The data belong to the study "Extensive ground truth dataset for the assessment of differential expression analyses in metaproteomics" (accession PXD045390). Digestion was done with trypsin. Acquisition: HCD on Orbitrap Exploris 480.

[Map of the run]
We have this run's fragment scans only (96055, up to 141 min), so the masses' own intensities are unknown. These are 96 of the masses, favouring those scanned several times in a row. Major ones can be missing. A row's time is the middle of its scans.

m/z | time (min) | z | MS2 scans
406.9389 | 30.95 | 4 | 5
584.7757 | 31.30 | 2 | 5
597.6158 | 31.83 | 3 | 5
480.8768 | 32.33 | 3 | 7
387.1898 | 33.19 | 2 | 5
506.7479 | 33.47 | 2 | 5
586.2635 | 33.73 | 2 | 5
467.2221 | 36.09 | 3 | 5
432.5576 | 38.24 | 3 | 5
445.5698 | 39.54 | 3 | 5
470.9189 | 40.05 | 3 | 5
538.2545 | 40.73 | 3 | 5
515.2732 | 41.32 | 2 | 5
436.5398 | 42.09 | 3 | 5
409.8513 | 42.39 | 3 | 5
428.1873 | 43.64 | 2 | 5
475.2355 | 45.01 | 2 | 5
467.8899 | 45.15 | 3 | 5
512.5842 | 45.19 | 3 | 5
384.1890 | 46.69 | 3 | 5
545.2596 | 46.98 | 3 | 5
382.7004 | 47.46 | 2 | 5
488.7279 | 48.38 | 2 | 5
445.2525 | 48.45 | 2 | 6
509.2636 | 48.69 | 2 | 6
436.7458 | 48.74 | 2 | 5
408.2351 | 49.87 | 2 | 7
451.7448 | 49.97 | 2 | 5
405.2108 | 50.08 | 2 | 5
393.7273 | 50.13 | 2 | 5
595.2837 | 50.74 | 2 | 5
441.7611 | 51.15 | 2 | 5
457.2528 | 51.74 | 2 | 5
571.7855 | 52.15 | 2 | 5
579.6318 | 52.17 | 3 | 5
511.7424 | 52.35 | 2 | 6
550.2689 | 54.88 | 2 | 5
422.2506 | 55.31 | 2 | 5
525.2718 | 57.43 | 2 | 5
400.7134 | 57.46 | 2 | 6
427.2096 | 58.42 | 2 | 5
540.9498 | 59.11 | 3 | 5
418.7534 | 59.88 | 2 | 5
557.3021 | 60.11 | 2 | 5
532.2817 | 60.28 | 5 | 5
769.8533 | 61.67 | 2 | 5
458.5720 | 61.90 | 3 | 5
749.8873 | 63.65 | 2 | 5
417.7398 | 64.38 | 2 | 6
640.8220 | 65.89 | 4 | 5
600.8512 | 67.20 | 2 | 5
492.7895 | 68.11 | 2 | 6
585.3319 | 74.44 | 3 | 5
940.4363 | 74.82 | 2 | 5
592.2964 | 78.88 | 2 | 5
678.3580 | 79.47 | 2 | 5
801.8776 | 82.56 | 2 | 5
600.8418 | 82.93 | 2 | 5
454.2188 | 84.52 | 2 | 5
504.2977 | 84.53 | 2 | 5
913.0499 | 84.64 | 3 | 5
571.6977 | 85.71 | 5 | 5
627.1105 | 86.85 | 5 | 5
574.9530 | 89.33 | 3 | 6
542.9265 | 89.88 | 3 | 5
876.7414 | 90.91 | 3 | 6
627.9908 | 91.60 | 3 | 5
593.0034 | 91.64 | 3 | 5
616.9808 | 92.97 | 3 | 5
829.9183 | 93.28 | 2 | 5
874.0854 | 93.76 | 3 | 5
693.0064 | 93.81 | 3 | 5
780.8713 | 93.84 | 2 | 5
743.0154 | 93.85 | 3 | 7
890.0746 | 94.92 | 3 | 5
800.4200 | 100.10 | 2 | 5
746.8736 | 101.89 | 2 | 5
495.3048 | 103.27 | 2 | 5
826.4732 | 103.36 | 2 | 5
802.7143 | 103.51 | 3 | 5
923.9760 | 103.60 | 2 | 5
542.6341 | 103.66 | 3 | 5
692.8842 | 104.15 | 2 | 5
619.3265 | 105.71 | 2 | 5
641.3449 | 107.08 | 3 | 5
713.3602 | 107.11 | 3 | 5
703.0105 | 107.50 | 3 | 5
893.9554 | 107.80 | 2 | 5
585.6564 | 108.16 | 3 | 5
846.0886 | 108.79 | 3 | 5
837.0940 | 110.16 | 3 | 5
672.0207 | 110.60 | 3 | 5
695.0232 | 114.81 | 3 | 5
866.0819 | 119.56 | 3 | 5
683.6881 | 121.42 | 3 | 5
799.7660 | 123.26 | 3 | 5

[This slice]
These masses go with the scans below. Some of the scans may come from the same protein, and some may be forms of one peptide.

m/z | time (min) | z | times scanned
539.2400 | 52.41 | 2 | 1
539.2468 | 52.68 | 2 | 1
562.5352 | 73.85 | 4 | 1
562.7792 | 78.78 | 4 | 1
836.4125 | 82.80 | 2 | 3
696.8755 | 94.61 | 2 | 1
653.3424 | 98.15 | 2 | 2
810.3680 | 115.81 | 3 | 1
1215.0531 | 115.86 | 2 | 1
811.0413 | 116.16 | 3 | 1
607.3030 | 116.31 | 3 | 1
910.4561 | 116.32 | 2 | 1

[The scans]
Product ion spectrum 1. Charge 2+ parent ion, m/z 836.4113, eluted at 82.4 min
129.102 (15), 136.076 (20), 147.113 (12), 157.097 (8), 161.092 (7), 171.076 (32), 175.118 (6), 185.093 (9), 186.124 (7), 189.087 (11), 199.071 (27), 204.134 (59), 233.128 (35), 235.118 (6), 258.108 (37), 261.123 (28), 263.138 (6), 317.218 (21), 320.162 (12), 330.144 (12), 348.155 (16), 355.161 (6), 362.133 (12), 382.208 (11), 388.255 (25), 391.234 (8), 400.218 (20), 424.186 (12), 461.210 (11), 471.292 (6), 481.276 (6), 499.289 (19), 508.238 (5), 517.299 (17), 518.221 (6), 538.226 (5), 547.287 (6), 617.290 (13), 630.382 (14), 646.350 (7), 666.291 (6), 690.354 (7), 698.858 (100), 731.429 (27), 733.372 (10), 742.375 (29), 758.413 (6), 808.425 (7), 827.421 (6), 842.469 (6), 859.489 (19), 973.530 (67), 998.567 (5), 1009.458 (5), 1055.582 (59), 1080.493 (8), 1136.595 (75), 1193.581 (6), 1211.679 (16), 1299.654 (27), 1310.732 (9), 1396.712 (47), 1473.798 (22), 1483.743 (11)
Fragment matches: 147.113 y1 +K, 204.134 y2 +G, 317.218 y3 +L, 388.255 y4 +A, 517.299 y5 +E, 630.382 y6 +L, 731.429 y7 +T, 859.489 y8 +Q, 973.530 y9 +N, 1136.595 y10 +Y, 1299.654 y11 +Y, 1396.712 y12 +P, 698.858 y12²⁺, 1483.743 y13 +S, 742.375 y13²⁺, 189.087 b2 +ST, 129.102 y1-H2O, 186.124 y2-H2O, 499.289 y5-H2O, 842.469 y8-NH3, 733.372 y13-H2O²⁺, 171.076 b2-H2O, 258.108 b3-H2O, 355.161 b4-H2O, 518.221 b5-H2O, 161.092 a2, 157.097 internal SP-CO, 185.093 internal SP, 233.128 internal PY-CO, 261.123 internal PY, 330.144 internal SPY-H2O, 348.155 internal SPY, 424.186 internal PYY, 538.226 internal PYYN, 666.291 internal PYYNQ, 136.076 immonium Y
Leading candidate: STSPYYNQTLEALGK
Match confidence: low
Next best: STSPYYNQTLEAIGK (low)
The I/L forms fit the peaks equally well.

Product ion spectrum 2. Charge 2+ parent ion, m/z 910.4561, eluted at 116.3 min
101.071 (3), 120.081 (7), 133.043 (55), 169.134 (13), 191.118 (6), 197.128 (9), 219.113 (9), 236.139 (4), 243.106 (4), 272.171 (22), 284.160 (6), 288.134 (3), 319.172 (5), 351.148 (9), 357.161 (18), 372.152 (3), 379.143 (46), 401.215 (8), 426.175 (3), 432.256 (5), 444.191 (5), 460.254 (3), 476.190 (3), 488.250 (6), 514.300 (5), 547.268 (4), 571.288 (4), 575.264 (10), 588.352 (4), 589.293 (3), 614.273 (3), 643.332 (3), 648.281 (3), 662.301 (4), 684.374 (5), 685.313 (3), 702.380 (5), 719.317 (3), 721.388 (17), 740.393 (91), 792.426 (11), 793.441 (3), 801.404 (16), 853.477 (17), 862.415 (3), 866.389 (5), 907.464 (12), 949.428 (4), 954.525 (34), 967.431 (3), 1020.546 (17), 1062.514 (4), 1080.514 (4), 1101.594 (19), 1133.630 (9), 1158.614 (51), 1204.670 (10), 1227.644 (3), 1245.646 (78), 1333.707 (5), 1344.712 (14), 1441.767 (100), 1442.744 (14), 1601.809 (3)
Fragment matches: 272.171 y2 +PR, 401.215 y3 +E, 514.300 y4 +I, 740.393 y6 +PE, 853.477 y7 +I, 954.525 y8 +T, 1101.594 y9 +F, 1158.614 y10 +G, 1245.646 y11 +S, 1344.712 y12 +V, 1441.767 y13 +P, 721.388 y13²⁺, 1601.809 y14 +C[+57.0215], 801.404 y14²⁺, 219.113 b2 +FA, 379.143 b3 +C[+57.0215], 575.264 b5 +PV, 662.301 b6 +S, 719.317 b7 +G, 866.389 b8 +F, 967.431 b9 +T, 1080.514 b10 +I, 1227.644 y11-H2O, 949.428 b9-H2O, 1062.514 b10-H2O, 191.118 a2, 351.148 a3, 547.268 a5, 169.134 internal PV-CO, 197.128 internal PV, 284.160 internal PVS, 357.161 internal C[+57.0215]PV, 444.191 internal C[+57.0215]PVS, 488.250 internal PVSGF, 120.081 immonium F, 133.043 immonium C(cam)
Leading candidate: FAC[+57.0215]PVSGFTIPEIEPR
Match confidence: very high

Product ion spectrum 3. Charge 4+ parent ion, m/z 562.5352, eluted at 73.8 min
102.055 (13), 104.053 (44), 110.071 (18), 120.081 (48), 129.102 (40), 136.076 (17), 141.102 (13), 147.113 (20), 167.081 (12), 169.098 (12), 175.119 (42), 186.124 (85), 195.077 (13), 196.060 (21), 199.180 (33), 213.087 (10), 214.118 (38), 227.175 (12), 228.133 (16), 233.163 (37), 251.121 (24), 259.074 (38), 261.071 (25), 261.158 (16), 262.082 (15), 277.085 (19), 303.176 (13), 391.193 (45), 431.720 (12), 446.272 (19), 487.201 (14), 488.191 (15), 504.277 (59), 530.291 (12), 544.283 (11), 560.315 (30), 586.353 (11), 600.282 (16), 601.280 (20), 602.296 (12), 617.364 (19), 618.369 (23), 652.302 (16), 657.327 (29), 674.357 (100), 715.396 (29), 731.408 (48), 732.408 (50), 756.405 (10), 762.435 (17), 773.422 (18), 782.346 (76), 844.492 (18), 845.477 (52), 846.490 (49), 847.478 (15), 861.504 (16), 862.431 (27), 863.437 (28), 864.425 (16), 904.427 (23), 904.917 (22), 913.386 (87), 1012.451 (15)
Fragment matches: 175.119 y1 +R, 303.176 y3 +GA, 652.302 y6 +YAD, 904.427 y16²⁺, 214.118 b2 +NV, 186.124 a2, 102.055 immonium E, 110.071 immonium H, 120.081 immonium F, 136.076 immonium Y
Leading candidate: NVILNGTNDKIEFHYADGAR
Match confidence: moderate
Probably mixed in: YREFADMVNNSALR, 3+, precursor 562.60. Ions: 446.272 y4, 560.315 y5, 674.357 y6, 773.422 y7, 782.346 b6, 913.386 b7, 1012.451 b8

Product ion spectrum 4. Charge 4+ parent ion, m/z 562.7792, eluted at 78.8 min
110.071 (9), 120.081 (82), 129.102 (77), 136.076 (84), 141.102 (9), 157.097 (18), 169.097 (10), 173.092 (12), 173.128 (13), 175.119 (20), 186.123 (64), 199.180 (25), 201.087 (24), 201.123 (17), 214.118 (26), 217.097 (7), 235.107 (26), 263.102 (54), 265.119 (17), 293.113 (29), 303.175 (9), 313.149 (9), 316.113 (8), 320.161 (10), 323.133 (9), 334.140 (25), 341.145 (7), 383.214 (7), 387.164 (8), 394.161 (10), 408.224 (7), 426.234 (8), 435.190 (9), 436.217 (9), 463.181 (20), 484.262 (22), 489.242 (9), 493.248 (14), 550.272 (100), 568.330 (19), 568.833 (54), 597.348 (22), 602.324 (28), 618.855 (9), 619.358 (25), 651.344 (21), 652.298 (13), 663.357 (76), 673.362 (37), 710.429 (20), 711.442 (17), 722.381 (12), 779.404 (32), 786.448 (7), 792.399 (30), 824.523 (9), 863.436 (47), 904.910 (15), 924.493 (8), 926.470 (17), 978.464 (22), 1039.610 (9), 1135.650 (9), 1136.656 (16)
Fragment matches: 175.119 y1 +R, 303.175 y3 +GA, 489.242 y5 +AD, 652.298 y6 +Y, 436.217 y11³⁺, 110.071 immonium H, 120.081 immonium F, 136.076 immonium Y
Leading candidate: DVILNGTNDKIEFHYADGAR
Match confidence: high
Probably mixed in: GVYETPGGTILLTAHR, 3+, precursor 562.30. Ions: 157.097 b2, 383.214 y3, 484.262 y4, 710.429 y6, 1135.650 y11

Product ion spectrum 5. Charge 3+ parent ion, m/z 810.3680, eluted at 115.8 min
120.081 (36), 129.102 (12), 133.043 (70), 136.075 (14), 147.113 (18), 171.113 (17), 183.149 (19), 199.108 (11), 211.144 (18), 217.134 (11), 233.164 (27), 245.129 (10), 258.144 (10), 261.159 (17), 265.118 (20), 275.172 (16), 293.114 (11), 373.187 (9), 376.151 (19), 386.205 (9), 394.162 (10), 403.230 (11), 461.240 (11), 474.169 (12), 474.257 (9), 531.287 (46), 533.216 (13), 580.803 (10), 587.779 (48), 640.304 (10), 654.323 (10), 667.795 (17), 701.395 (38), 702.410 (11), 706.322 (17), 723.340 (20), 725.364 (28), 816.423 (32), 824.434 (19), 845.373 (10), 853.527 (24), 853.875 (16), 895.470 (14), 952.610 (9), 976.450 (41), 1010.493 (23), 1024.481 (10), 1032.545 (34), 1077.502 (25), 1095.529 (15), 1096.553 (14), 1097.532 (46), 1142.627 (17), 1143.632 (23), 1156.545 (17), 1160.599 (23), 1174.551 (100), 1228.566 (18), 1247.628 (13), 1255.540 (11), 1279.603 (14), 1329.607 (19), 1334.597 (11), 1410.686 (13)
Fragment matches: 147.113 y1 +K, 275.172 y2 +Q, 403.230 y3 +Q, 531.287 y5 +GA, 701.395 y7 +GL, 816.423 y8 +D, 976.450 y9 +C[+57.0215], 1077.502 y10 +T, 1174.551 y11 +P, 587.779 y11²⁺, 1334.597 y12 +C[+57.0215], 667.795 y12²⁺, 853.875 y16²⁺, 261.159 b2 +LF, 723.340 b6, 1024.481 b9 +PFG, 1095.529 b10 +A, 1255.540 b11 +C[+57.0215], 129.102 y1-H2O, 258.144 y2-NH3, 386.205 y3-NH3, 1156.545 y11-H2O, 845.373 y16-NH3²⁺, 706.322 b6-NH3, 233.164 a2, 171.113 internal GL, 199.108 internal PT, 217.134 internal PF-CO, 245.129 internal PF, 373.187 internal PFGA, 474.169 internal PTC[+57.0215]D, 533.216 internal PFGAC[+57.0215], 120.081 immonium F, 133.043 immonium C(cam)
Leading candidate: LFSFNNPFGAC[+57.0215]PTC[+57.0215]DGLGAQQK
Match confidence: very high
Probably mixed in: EYTMSDAVAFMTGAK, 2+, precursor 811.36. Ions: 293.114 b2, 394.162 b3, 725.364 y7, 824.434 y8, 895.470 y9, 1010.493 y10, 1097.532 y11, 1228.566 y12

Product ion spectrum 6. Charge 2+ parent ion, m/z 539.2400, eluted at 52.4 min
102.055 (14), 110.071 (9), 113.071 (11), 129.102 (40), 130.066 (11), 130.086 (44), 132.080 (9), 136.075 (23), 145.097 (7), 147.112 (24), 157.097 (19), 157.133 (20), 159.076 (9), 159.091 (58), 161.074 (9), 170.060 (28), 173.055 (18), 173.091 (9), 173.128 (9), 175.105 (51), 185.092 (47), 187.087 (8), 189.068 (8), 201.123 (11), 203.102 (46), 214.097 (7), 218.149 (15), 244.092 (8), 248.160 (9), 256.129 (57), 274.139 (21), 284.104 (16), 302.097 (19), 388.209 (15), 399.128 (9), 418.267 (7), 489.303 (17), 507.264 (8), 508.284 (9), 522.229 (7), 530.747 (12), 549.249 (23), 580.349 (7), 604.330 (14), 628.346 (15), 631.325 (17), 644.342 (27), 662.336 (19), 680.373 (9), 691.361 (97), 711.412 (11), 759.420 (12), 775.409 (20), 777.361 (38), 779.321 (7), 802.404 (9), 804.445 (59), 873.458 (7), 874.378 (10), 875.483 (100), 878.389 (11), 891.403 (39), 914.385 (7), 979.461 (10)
Fragment matches: 147.112 y1 +K, 218.149 y2 +A, 549.249 y5 +SDE, 662.336 y6 +L, 777.361 y7 +D, 891.403 y8 +N, 129.102 y1-H2O, 130.086 y1-NH3, 201.123 y2-NH3, 874.378 y8-NH3, 284.104 b2-NH3, 399.128 b3-NH3, 102.055 immonium E, 159.091 immonium W
Leading candidate: WNDLSDEAK
Match confidence: high
Probably mixed in: TTAISDAGLTK, 2+, precursor 539.29. Ions: 203.102 b2, 248.160 y2, 274.139 b3, 418.267 y4, 489.303 y5, 604.330 y6, 691.361 y7, 804.445 y8, 875.483 y9

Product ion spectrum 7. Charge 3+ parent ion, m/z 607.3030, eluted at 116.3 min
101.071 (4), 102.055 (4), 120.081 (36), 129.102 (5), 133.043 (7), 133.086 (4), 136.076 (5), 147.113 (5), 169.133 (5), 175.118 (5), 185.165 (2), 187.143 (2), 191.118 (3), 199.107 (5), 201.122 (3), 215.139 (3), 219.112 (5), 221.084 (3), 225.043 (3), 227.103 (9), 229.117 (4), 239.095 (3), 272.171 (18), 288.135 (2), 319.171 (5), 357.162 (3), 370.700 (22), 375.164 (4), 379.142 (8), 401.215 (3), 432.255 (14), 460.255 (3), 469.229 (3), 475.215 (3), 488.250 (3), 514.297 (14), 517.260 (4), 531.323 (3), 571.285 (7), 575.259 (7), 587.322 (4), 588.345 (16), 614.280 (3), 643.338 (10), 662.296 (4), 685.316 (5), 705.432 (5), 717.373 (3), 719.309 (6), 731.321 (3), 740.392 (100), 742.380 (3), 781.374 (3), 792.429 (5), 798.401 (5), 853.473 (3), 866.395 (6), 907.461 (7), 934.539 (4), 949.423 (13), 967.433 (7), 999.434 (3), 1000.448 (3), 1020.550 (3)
Same neutral mass as scan 2, at another charge and at about the same time. Shared peaks include that scan's b6, b7, b9, y2, y3, y4, y6 and y7.
Fragment matches: 175.118 y1 +R, 272.171 y2 +P, 401.215 y3 +E, 514.297 y4 +I, 643.338 y5 +E, 740.392 y6 +P, 370.700 y6²⁺, 853.473 y7 +I, 219.112 b2 +FA, 379.142 b3 +C[+57.0215], 575.259 b5 +PV, 662.296 b6 +S, 719.309 b7 +G, 967.433 b9 +FT, 949.423 b9-H2O, 191.118 a2, 187.143 internal TI-CO, 199.107 internal PE-CO, 215.139 internal TI, 227.103 internal PE, 469.229 internal PEIE, 488.250 internal PVSGF, 102.055 immonium E, 120.081 immonium F, 133.043 immonium C(cam)
Leading candidate: FAC[+57.0215]PVSGFTIPEIEPR
Match confidence: very high

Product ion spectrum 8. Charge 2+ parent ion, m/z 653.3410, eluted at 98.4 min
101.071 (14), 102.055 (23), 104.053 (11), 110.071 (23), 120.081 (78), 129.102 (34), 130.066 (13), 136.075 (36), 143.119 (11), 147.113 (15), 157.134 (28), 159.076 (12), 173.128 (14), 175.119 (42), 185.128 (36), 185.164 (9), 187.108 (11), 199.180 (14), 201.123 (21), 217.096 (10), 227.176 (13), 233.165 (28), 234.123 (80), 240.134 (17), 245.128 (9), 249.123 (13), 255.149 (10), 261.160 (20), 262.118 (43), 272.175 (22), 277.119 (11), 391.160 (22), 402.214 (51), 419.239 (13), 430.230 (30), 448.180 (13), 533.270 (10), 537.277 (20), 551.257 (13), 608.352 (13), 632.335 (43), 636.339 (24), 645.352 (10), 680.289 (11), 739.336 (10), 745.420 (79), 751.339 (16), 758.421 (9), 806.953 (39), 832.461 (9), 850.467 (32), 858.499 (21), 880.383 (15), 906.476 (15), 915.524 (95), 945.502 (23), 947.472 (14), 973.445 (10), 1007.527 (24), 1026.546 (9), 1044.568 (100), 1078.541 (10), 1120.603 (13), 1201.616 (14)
Fragment matches: 175.119 y1 +R, 632.335 y5, 745.420 y6 +I, 858.499 y7 +I, 915.524 y8 +G, 1044.568 y9 +E, 262.118 b2 +NF, 391.160 b3 +E, 448.180 b4 +G, 1026.546 y9-H2O, 234.123 a2, 199.180 internal II-CO, 227.176 internal II, 249.123 internal FE-CO, 277.119 internal FE, 102.055 immonium E, 120.081 immonium F
Leading candidate: NFEGIITNLER
Match confidence: very high

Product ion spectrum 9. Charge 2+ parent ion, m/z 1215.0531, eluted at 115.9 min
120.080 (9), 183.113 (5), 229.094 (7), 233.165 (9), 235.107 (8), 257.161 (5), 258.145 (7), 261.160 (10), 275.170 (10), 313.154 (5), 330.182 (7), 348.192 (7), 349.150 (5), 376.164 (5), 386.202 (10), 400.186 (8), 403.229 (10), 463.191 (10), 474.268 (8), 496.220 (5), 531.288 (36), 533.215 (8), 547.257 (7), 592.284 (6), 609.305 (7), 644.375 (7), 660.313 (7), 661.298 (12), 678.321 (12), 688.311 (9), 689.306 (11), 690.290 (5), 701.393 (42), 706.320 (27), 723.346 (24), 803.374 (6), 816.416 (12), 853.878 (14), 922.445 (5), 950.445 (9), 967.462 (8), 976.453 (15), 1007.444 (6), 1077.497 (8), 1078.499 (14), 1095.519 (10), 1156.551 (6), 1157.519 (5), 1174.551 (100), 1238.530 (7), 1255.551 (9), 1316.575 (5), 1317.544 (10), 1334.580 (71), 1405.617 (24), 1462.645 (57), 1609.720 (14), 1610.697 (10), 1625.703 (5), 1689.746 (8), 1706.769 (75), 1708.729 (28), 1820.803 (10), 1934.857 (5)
Same neutral mass as scan 5, in a different charge state and at about the same time. Recurring here: that scan's y5, y7, y8, y9, y10, y11, y12 and y16²⁺.
Fragment matches: 275.170 y2 +QK, 403.229 y3 +Q, 474.268 y4 +A, 531.288 y5 +G, 644.375 y6 +L, 701.393 y7 +G, 816.416 y8 +D, 976.453 y9 +C[+57.0215], 1077.497 y10 +T, 1174.551 y11 +P, 1334.580 y12 +C[+57.0215], 1405.617 y13 +A, 1462.645 y14 +G, 1609.720 y15 +F, 1706.769 y16 +P, 853.878 y16²⁺, 1820.803 y17 +N, 1934.857 y18 +N, 261.160 b2 +LF, 348.192 b3 +S, 609.305 b5 +FN, 723.346 b6 +N, 967.462 b8 +PF, 1095.519 b10 +GA, 1255.551 b11 +C[+57.0215], 257.161 y2-H2O, 258.145 y2-NH3, 386.202 y3-NH3, 1156.551 y11-H2O, 1157.519 y11-NH3, 1316.575 y12-H2O, 1317.544 y12-NH3, 1689.746 y16-NH3, 330.182 b3-H2O, 592.284 b5-NH3, 706.320 b6-NH3, 803.374 b7-NH3, 950.445 b8-NH3, 1078.499 b10-NH3, 1238.530 b11-NH3, 233.165 a2, 229.094 internal NN, 235.107 internal FS, 349.150 internal SFN, 376.164 internal FNN, 463.191 internal SFNN, 496.220 internal FSFN, 533.215 internal PFGAC[+57.0215], 120.080 immonium F
Leading candidate: LFSFNNPFGAC[+57.0215]PTC[+57.0215]DGLGAQQK
Match confidence: very high

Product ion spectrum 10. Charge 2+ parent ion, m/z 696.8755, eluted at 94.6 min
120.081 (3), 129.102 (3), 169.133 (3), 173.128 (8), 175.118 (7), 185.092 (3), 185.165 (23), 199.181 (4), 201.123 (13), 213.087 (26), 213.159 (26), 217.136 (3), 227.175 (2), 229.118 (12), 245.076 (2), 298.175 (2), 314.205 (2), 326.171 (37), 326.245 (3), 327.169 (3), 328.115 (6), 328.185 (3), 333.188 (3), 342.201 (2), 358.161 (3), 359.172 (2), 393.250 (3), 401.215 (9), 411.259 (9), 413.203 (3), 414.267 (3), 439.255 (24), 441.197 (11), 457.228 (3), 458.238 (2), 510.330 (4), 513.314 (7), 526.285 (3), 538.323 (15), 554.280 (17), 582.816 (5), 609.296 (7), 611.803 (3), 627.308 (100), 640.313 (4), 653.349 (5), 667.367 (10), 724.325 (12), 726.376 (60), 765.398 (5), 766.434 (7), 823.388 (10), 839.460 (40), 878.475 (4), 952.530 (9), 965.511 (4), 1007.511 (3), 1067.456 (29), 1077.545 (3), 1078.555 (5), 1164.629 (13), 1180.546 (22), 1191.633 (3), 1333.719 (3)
Fragment matches: 175.118 y1 +R, 401.215 y3 +PE, 627.308 y5 +PE, 726.376 y6 +V, 839.460 y7 +I, 1164.629 y10 +PDL, 582.816 y10²⁺, 229.118 b2 +ID, 326.171 b3 +P, 441.197 b4 +D, 554.280 b5 +L, 667.367 b6 +I, 766.434 b7 +V, 609.296 y5-H2O, 201.123 a2, 298.175 a3, 413.203 a4, 526.285 a5, 185.092 internal DP-CO, 185.165 internal IV-CO, 199.181 internal LI-CO, 213.087 internal DP, 213.159 internal IV, 227.175 internal LI, 326.245 internal LIV, 328.115 internal DPD, 342.201 internal DLI, 439.255 internal PDLI, 538.323 internal PDLIV
Leading candidate: IDPDLIVPEPER
Match confidence: very high

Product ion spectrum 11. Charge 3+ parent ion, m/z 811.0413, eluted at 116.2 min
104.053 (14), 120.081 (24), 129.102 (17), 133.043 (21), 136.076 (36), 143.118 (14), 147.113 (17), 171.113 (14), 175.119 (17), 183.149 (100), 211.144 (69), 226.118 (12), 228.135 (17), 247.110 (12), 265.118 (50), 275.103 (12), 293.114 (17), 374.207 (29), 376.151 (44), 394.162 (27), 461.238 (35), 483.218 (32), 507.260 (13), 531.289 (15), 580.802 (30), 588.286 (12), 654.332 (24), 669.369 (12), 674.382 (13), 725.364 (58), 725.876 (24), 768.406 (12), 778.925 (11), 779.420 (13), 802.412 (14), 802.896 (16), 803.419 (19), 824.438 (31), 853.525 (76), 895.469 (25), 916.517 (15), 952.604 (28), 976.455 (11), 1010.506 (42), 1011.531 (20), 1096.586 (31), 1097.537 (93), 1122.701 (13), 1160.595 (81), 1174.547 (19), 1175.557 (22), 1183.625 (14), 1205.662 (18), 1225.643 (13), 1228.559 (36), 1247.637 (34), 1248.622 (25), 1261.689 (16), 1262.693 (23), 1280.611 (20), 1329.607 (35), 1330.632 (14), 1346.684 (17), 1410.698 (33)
Fragment matches: 147.113 y1 +K, 531.289 y5, 976.455 y9, 1174.547 y11 +PT, 129.102 y1-H2O, 120.081 immonium F, 133.043 immonium C(cam), 1175.557 y11 isotope
Leading candidate: LFSFNNPFGAC[+57.0215]PTC[+57.0215]DGLGAQQK via the M+2 peak
Match confidence: low

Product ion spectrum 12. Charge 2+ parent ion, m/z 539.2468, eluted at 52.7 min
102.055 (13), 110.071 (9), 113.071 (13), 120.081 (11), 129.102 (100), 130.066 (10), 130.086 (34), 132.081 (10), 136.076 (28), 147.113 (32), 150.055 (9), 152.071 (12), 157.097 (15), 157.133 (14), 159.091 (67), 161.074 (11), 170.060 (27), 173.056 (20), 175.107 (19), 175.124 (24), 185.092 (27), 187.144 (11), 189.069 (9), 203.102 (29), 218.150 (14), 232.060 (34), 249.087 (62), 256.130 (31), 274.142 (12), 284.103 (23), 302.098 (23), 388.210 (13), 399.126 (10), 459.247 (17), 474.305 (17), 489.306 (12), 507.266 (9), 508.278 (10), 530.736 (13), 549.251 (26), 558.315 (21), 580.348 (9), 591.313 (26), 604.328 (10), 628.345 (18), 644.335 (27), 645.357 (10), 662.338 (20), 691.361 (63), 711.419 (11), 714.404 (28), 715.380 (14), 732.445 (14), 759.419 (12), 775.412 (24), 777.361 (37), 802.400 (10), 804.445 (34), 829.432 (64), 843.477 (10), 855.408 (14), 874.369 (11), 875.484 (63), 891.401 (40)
The same precursor as scan 6 and at about the same time. The peaks in common include that scan's y1, y2, y5, y6, y7 and y8.
Fragment matches: 147.113 y1 +K, 218.150 y2 +A, 549.251 y5 +SDE, 662.338 y6 +L, 777.361 y7 +D, 891.401 y8 +N, 129.102 y1-H2O, 130.086 y1-NH3, 284.103 b2-NH3, 399.126 b3-NH3, 530.736 p-NH3²⁺, 102.055 immonium E, 159.091 immonium W
Leading candidate: WNDLSDEAK
Match confidence: very high
Probably mixed in: TTAISDAGLTK, 2+, precursor 539.29. Ions: 203.102 b2, 274.142 b3, 489.306 y5, 604.328 y6, 691.361 y7, 804.445 y8, 875.484 y9

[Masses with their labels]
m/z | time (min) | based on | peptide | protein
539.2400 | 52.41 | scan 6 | WNDLSDEAK | uvrA
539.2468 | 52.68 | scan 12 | WNDLSDEAK | uvrA
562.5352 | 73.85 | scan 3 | NVILNGTNDKIEFHYADGAR (uncertain) | uvrA, if the peptide is right
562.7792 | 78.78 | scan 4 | DVILNGTNDKIEFHYADGAR | uvrA (or a close relative)
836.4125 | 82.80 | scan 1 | STSPYYNQTLEALGK (I or L uncertain) | uvrA
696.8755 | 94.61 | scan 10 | IDPDLIVPEPER | uvrA
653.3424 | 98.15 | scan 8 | NFEGIITNLER | uvrA
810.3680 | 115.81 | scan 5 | LFSFNNPFGAC[+57.0215]PTC[+57.0215]DGLGAQQK | uvrA
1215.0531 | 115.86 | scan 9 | LFSFNNPFGAC[+57.0215]PTC[+57.0215]DGLGAQQK | uvrA
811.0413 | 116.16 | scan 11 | LFSFNNPFGAC[+57.0215]PTC[+57.0215]DGLGAQQK via the M+2 peak (uncertain) | uvrA, if the peptide is right
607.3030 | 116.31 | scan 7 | FAC[+57.0215]PVSGFTIPEIEPR | uvrA
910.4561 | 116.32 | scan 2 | FAC[+57.0215]PVSGFTIPEIEPR | uvrA

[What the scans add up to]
- Scans 1, 2, 4, 5, 6, 7, 8, 9, 10 and 12: 7 peptides of UvrABC system protein A (uvrA, Q1MGN1, Rhizobium johnstonii). These scans cover residues 272-321, 334-348, 358-386 and 393-403 of its 973 residues. 1 of the peptides could also come from a close relative. Scans 3 and 11 may belong here too.